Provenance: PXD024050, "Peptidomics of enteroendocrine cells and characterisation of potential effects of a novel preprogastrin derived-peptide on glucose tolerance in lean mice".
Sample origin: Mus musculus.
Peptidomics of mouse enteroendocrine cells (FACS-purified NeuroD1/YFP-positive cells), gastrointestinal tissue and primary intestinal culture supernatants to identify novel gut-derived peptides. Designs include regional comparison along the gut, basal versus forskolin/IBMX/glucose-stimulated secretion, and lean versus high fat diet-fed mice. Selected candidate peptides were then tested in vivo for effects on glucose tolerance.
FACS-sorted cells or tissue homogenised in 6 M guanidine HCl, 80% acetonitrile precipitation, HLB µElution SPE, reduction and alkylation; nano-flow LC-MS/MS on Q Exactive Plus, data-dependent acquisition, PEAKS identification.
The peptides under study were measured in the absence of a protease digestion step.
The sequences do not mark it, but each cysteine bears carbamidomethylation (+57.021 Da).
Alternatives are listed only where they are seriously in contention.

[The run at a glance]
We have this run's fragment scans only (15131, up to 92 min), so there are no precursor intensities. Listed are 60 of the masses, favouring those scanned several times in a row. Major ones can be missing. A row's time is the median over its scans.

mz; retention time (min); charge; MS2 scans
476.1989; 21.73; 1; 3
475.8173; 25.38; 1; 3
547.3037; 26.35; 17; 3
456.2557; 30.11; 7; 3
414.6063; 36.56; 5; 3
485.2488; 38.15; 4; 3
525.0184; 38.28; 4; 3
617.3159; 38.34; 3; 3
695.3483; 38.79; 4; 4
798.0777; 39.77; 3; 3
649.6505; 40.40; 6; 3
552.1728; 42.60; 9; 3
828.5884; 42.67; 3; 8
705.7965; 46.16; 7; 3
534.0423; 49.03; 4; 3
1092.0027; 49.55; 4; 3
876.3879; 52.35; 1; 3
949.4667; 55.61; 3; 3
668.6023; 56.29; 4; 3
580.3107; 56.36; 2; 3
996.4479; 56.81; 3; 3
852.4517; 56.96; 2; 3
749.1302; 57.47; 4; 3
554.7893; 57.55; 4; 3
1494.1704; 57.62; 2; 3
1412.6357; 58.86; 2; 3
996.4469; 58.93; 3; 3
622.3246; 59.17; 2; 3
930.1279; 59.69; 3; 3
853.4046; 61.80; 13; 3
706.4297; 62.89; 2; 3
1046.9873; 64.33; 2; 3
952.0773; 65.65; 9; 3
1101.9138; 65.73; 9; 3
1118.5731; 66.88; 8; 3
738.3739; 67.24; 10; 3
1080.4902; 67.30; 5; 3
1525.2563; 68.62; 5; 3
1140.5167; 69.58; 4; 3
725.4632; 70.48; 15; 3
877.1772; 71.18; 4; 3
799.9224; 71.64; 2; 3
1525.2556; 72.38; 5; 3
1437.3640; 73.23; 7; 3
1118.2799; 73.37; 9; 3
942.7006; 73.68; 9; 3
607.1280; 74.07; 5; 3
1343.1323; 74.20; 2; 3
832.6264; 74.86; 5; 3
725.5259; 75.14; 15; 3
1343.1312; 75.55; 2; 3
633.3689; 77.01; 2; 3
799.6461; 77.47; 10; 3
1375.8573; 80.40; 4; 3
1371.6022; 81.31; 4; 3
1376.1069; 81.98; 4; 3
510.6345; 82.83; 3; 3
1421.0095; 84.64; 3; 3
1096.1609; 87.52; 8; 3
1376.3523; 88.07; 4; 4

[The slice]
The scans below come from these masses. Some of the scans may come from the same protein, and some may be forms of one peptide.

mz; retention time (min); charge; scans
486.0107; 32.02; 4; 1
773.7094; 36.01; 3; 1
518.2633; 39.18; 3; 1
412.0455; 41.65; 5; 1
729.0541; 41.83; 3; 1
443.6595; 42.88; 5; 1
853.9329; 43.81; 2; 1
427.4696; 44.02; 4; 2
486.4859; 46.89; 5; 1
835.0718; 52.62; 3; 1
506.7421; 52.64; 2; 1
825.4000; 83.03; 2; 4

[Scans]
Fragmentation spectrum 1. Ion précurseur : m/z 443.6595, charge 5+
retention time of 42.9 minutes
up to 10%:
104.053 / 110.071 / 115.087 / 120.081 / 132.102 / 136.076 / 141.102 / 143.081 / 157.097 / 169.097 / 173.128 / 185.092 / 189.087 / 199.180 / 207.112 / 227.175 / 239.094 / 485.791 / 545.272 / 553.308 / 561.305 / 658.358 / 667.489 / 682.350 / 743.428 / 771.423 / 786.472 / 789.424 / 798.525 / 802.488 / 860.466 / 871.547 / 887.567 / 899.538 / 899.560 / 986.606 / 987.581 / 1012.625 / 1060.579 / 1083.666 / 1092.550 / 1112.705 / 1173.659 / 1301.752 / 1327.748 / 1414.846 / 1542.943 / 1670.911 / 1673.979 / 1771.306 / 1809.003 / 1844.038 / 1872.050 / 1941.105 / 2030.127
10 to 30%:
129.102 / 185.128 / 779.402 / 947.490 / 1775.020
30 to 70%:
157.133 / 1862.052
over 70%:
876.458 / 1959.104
Peak labels: 553.308: y4, 682.350: y5, 779.402: y6, 876.458: y7, 947.490: y8, 1060.579: y9, 1173.659: y10, 1301.752: y11, 1414.846: y12, 1542.943: y13, 1673.979: y14, 1775.020: y15, 1862.052: y16, 1959.104: y17, 2030.127: y18, 185.128: b2, 1844.038: y16-H2O, 1941.105: y17-H2O, 157.133: a2, 141.102: internal AP-CO, 157.097: internal PS-CO, 169.097: internal AP, 185.092: internal PS, 189.087: internal ST, 199.180: internal II-CO, 227.175: internal II, 545.272: internal PSTMK, 658.358: internal PSTMKI, 104.053: immonium M, 136.076: immonium Y
Best hit: ALAPSTMKIKIIAPPERKYS, 99%

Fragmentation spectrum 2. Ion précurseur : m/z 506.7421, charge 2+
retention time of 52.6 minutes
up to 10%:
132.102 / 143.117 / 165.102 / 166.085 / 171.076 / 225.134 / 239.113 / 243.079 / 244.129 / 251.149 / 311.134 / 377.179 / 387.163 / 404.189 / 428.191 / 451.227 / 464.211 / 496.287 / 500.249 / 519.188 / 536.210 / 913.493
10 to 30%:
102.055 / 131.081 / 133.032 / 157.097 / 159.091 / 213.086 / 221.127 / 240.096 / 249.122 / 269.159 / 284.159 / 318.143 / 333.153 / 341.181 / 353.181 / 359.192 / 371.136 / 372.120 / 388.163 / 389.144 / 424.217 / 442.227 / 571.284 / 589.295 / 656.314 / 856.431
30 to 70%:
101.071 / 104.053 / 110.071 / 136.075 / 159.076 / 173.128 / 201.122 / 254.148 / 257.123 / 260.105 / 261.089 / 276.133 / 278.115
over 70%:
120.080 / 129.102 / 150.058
Peak labels: 150.058: y1, 278.115: y2, 159.076: b2, 359.192: b4, 260.105: y2-H2O, 261.089: y2-NH3, 388.163: y3-H2O, 389.144: y3-NH3, 536.210: y4-NH3, 254.148: b3-H2O, 341.181: b4-H2O, 442.227: b5-H2O, 589.295: b6-H2O, 131.081: a2, 377.179: internal TFQ, 464.211: internal STFQ, 101.071: immonium Q, 104.053: immonium M, 120.080: immonium F
Best hit: ASLSTFQQM, 90%

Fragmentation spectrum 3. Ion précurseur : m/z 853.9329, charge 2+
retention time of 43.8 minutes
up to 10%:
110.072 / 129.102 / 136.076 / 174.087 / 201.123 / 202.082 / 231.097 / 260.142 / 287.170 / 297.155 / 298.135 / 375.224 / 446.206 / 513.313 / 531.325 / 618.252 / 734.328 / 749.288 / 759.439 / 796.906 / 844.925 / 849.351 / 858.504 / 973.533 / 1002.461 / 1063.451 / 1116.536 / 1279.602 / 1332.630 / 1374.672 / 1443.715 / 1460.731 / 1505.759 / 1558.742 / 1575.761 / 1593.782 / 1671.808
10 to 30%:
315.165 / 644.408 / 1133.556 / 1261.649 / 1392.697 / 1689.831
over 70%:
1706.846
Peak labels: 375.224: y3, 531.325: y4, 644.408: y5, 759.439: y6, 858.504: y7, 973.533: y8, 1133.556: y9, 1261.649: y10, 1392.697: y11, 1505.759: y12, 796.906: y13^2, 202.082: b2, 315.165: b3, 446.206: b4, 734.328: b6, 849.351: b7, 1063.451: b9, 1332.630: b11, 1460.731: b12, 1575.761: b13, 513.313: y4-H2O, 1116.536: y9-NH3, 1374.672: y11-H2O, 297.155: b3-H2O, 298.135: b3-NH3, 1443.715: b12-NH3, 1558.742: b13-NH3, 174.087: a2, 287.170: a3, 844.925: parent-H2O^2, 1706.846: parent, 201.123: internal SI, 260.142: internal MK
Best hit: NSIMKCDVDIRKDL, 99%

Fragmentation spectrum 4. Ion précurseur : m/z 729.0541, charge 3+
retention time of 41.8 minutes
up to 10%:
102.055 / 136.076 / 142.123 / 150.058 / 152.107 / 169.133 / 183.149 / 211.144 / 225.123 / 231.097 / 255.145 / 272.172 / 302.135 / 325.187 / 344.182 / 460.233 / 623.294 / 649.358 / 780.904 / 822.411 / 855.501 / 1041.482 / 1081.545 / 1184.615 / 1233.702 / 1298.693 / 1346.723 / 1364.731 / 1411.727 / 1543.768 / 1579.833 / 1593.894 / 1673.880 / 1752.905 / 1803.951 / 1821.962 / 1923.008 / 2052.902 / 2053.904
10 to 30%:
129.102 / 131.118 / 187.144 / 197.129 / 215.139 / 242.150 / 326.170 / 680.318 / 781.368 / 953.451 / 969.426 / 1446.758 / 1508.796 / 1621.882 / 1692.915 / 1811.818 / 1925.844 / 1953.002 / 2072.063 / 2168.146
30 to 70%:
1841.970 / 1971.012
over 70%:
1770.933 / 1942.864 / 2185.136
Peak labels: 150.058: y1, 623.294: y5, 1446.758: y12, 780.904: y13^2, 1673.880: y14, 1770.933: y15, 1841.970: y16, 1971.012: y17, 2072.063: y18, 215.139: b2, 344.182: b3, 1923.008: b17, 1543.768: y13-NH3, 1953.002: y17-H2O, 197.129: b2-H2O, 326.170: b3-H2O, 187.144: a2, 2185.136: parent, 302.135: internal TEA, 325.187: internal PLN, 102.055: immonium E
Best hit: LTEAPLNPKANREKMTQIM, 99%

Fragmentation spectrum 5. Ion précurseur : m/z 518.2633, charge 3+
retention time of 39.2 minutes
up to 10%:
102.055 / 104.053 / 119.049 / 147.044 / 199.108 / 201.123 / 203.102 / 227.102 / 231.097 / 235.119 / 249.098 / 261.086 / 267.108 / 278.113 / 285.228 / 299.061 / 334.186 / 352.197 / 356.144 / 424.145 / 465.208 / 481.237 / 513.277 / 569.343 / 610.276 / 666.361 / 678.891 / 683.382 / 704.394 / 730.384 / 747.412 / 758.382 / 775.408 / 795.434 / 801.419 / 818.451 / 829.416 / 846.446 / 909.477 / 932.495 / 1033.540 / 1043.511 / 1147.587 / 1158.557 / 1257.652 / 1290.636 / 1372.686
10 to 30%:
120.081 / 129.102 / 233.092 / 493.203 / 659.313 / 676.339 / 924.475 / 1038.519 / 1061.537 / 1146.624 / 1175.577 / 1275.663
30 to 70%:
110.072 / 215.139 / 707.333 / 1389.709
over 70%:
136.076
Peak labels: 215.139: y2, 352.197: y3, 481.237: y4, 610.276: y5, 707.333: y6, 1033.540: y9, 1146.624: y10, 1275.663: y11, 1389.709: y12, 278.113: b2, 676.339: b5, 775.408: b6, 846.446: b7, 334.186: y3-H2O, 1257.652: y11-H2O, 1372.686: y12-NH3, 261.086: b2-NH3, 659.313: b5-NH3, 758.382: b6-NH3, 829.416: b7-NH3, 747.412: a6, 818.451: a7, 199.108: internal PE-CO, 227.102: internal PE, 235.119: internal HP, 249.098: internal EH-H2O, 267.108: internal EH, 356.144: internal PEE, 493.203: internal PEEH, 513.277: internal NELR, 102.055: immonium E, 110.072: immonium H, 136.076: immonium Y
Best hit: YNELRVAPEEHPV, 99%

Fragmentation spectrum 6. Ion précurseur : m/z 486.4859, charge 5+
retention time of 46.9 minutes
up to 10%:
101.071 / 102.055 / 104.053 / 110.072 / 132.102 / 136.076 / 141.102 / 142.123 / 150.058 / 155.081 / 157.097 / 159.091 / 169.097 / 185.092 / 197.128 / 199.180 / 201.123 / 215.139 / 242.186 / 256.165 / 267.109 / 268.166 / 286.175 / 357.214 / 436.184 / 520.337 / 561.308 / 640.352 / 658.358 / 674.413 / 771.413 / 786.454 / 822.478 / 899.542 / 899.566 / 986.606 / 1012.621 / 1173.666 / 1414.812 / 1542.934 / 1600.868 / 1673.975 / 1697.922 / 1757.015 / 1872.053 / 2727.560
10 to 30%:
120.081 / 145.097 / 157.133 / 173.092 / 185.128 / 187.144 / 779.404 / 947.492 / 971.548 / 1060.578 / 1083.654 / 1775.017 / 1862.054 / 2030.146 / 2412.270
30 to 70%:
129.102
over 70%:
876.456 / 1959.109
Against scan 1, the neutral mass is about 214.13 Da heavier. The peaks in common include that scan's y9, y10, y13, y14, y15, y16, y17 and y18.
Peak labels: 779.404: y6, 876.456: y7, 947.492: y8, 1060.578: y9, 1173.666: y10, 1542.934: y13, 1673.975: y14, 1775.017: y15, 1862.054: y16, 1959.109: y17, 2030.146: y18, 215.139: b2, 286.175: b3, 1757.015: y15-H2O, 971.548: y17-NH3^2, 197.128: b2-H2O, 268.166: b3-H2O, 187.144: a2, 141.102: internal AP-CO, 145.097: internal TA-CO, 155.081: internal TA-H2O, 157.097: internal PS-CO, 157.133: internal AL-CO, 169.097: internal AP, 173.092: internal TA, 185.092: internal PS, 185.128: internal AL, 242.186: internal KI, 256.165: internal ALA, 357.214: internal TALA, 658.358: internal PSTMKI, 771.413: internal PPERKY, 102.055: immonium E, 104.053: immonium M, 136.076: immonium Y
Best hit: ITALAPSTMKIKIIAPPERKYS, 99%

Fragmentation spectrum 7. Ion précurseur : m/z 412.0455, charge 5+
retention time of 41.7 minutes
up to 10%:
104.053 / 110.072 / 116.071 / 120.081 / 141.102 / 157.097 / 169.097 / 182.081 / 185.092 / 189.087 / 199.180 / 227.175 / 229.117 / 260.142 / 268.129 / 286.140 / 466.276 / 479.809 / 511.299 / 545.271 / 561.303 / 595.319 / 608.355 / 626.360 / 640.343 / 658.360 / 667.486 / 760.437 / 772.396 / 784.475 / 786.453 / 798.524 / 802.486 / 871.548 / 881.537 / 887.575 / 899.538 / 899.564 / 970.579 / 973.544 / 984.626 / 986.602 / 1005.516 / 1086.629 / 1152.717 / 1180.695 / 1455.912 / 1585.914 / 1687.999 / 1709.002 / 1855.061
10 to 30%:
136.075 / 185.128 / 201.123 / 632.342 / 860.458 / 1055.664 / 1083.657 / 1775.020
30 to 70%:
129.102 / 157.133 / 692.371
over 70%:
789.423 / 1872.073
Peak labels: 182.081: y1, 466.276: y3, 595.319: y4, 692.371: y5, 789.423: y6, 860.458: y7, 973.544: y8, 1086.629: y9, 1455.912: y12, 1687.999: y14, 1775.020: y15, 1872.073: y16, 185.128: b2, 970.579: b9, 1083.657: b10, 772.396: y6-NH3, 1855.061: y16-NH3, 157.133: a2, 1055.664: a10, 141.102: internal AP-CO, 157.097: internal PS-CO, 169.097: internal AP, 185.092: internal PS, 189.087: internal ST, 199.180: internal II-CO, 227.175: internal II, 260.142: internal MK, 268.129: internal PST-H2O, 286.140: internal PST, 511.299: internal PERK, 545.271: internal PSTMK, 608.355: internal PPERK, 658.360: internal PSTMKI, 104.053: immonium M, 136.075: immonium Y
Best hit: LAPSTMKIKIIAPPERKY, 99%

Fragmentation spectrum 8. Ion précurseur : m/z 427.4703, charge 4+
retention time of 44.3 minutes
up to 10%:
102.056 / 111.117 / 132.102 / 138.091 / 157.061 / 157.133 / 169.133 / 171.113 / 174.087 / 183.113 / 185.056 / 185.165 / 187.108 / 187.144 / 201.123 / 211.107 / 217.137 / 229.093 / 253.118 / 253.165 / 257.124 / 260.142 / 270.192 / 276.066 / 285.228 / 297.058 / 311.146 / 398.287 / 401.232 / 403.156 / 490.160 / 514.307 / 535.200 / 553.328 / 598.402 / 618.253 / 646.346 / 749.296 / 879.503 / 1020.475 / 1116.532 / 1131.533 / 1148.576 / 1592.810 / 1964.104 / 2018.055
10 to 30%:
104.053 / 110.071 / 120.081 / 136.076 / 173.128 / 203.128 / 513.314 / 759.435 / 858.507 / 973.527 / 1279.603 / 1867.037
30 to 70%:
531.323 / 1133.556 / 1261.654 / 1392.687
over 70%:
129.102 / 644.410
Same neutral mass as scan 3, at another charge and at about the same time. The peaks in common include that scan's y4, y5, y6, y7, y8, y9, y10 and y11.
Peak labels: 132.102: y1, 531.323: y4, 644.410: y5, 759.435: y6, 858.507: y7, 973.527: y8, 1133.556: y9, 1261.654: y10, 1392.687: y11, 1592.810: y13, 513.314: y4-H2O, 514.307: y4-NH3, 1116.532: y9-NH3, 185.056: b2-NH3, 174.087: a2, 173.128: internal SI-CO, 183.113: internal SI-H2O, 201.123: internal SI, 260.142: internal MK, 270.192: internal IR, 276.066: internal CD, 398.287: internal IRK, 490.160: internal CDVD, 535.200: internal MKCD, 104.053: immonium M
Best hit: NSIMKCDVDIRKDL, 99%

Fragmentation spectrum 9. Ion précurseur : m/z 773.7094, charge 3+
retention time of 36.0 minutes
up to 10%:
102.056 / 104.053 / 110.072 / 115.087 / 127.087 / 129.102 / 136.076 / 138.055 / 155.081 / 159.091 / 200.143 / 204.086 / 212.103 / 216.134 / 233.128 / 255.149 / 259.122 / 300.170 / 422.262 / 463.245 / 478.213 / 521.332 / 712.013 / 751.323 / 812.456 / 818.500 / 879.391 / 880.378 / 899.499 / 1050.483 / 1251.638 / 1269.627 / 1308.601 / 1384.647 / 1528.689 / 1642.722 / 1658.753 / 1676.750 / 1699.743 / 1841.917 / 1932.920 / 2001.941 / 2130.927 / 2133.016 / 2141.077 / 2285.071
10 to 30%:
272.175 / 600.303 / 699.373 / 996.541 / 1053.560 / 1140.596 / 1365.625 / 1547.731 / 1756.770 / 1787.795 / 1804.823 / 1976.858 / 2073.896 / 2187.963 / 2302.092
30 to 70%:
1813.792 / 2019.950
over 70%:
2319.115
Peak labels: 463.245: y3, 600.303: y4, 699.373: y5, 812.456: y6, 899.499: y7, 996.541: y8, 1053.560: y9, 1140.596: y10, 1269.627: y11, 1384.647: y12, 1547.731: y13, 1676.750: y14, 1804.823: y15, 1932.920: y16, 2019.950: y17, 2133.016: y18, 300.170: b2, 1050.483: b8, 2141.077: b18, 1251.638: y11-H2O, 1658.753: y14-H2O, 1787.795: y15-NH3, 2001.941: y17-H2O, 272.175: a2, 2319.115: parent, 127.087: internal GP-CO, 155.081: internal GP, 216.134: internal SK, 422.262: internal HRK, 521.332: internal VHRK, 102.056: immonium E, 110.072: immonium H, 136.076: immonium Y, 159.091: immonium W
Best hit: WISKQEYDESGPSIVHRKC, 99%

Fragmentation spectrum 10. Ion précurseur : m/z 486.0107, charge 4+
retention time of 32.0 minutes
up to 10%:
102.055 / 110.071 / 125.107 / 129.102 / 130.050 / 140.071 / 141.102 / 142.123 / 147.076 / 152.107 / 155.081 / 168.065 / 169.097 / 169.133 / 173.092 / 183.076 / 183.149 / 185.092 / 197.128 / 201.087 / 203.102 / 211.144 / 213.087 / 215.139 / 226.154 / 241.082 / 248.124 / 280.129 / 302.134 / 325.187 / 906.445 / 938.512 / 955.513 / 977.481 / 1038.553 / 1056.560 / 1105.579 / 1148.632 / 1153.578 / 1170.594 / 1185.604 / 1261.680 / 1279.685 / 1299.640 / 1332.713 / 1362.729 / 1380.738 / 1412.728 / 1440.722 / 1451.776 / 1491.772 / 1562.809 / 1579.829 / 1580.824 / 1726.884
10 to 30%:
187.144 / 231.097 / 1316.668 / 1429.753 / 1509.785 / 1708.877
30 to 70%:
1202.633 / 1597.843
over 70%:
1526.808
Relative to scan 4, the neutral mass is about 244.13 Da lighter. Shared peaks include scan 4's b2. Shifted by that mass: scan 4's y12 to 1202.633 (y10 here), y14 to 1429.753 (y12 here), y15 to 1526.808 (y13 here), y16 to 1597.843 (y14 here), y17 to 1726.884 (y15 here).
Peak labels: 147.076: y1, 248.124: y2, 906.445: y7, 977.481: y8, 1105.579: y9, 1202.633: y10, 1316.668: y11, 1429.753: y12, 1526.808: y13, 1597.843: y14, 1726.884: y15, 215.139: b2, 130.050: y1-NH3, 231.097: y2-NH3, 1185.604: y10-NH3, 1299.640: y11-NH3, 1412.728: y12-NH3, 1509.785: y13-NH3, 1579.829: y14-H2O, 1580.824: y14-NH3, 1708.877: y15-H2O, 197.128: b2-H2O, 187.144: a2, 141.102: internal AP-CO, 169.097: internal AP, 173.092: internal EA-CO, 183.076: internal EA-H2O, 183.149: internal PL-CO, 201.087: internal EA, 211.144: internal PL, 226.154: internal PK, 302.134: internal TEA, 325.187: internal PLN, 102.055: immonium E
Best hit: LTEAPLNPKANREKMTQ, 99%

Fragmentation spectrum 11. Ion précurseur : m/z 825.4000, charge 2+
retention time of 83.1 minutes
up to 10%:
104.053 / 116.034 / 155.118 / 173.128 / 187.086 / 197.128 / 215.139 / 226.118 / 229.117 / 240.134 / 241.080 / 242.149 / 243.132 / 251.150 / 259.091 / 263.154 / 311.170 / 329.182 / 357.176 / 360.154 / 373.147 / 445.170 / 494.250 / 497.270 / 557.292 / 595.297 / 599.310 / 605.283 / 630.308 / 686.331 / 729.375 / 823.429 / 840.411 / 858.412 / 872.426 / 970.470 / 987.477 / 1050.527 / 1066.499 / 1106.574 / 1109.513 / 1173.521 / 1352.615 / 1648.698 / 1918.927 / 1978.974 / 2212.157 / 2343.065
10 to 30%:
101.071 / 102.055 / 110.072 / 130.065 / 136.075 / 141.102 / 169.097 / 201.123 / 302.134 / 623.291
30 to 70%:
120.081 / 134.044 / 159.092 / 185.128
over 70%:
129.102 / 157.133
Peak labels: no ion series assigned
Best hit: no peptide assigned

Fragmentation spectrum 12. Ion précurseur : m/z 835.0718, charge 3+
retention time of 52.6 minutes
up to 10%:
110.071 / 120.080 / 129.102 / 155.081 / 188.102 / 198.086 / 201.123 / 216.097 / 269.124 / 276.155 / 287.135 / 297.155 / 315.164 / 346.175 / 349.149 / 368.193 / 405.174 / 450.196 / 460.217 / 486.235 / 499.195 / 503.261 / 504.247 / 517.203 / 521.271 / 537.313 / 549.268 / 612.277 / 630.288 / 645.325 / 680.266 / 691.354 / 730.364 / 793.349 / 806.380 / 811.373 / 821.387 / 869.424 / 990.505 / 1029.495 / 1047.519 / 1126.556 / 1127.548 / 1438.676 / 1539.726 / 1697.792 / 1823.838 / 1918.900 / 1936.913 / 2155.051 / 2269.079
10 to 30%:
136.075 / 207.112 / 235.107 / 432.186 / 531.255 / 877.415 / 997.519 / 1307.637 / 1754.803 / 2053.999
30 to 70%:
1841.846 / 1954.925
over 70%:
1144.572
Peak labels: 276.155: y2, 691.354: y5, 346.175: y5^2, 806.380: y6, 877.415: y7, 990.505: y8, 1047.519: y9, 1144.572: y10, 1307.637: y11, 1438.676: y12, 1539.726: y13, 1754.803: y16, 1841.846: y17, 1954.925: y18, 2053.999: y19, 2155.051: y20, 2269.079: y21, 235.107: b2, 349.149: b3, 450.196: b4, 549.268: b5, 1126.556: y10-H2O, 1127.548: y10-NH3, 1823.838: y17-H2O, 1936.913: y18-H2O, 432.186: b4-H2O, 531.255: b5-H2O, 645.325: b6-NH3, 207.112: a2, 521.271: a5, 155.081: internal PG, 188.102: internal NT-CO, 198.086: internal NT-H2O, 201.123: internal TV, 216.097: internal NT, 269.124: internal ANT-H2O, 287.135: internal ANT, 297.155: internal NTV-H2O, 315.164: internal NTV, 136.075: immonium Y
Best hit: YANTVLSGGTTMYPGIADRMQKE, 99%

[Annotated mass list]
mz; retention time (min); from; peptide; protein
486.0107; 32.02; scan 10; LTEAPLNPKANREKMTQ; Actb (or a close relative)
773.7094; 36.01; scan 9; WISKQEYDESGPSIVHRKC; Actb (or a close relative)
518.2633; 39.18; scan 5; YNELRVAPEEHPV; Actb (or a close relative)
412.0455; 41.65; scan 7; LAPSTMKIKIIAPPERKY; Actb (or a close relative)
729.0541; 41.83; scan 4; LTEAPLNPKANREKMTQIM; Actb (or a close relative)
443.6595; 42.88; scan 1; ALAPSTMKIKIIAPPERKYS; Actb (or a close relative)
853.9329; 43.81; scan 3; NSIMKCDVDIRKDL; Actb (or a close relative)
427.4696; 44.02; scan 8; NSIMKCDVDIRKDL; Actb (or a close relative)
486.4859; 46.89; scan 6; ITALAPSTMKIKIIAPPERKYS; Actb (or a close relative)
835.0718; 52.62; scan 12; YANTVLSGGTTMYPGIADRMQKE; Actb (or a close relative)
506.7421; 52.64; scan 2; ASLSTFQQM; Actb (or a close relative)
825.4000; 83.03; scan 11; unknown; -

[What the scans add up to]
- Scans 1, 2, 3, 4, 5, 6, 7, 8, 9, 10 and 12: 10 peptides of Actin, cytoplasmic 1 (Actb, P60710). These scans cover residues 91-103, 105-123, 280-338 and 347-374 of its 375 residues. Each could also come from a close relative.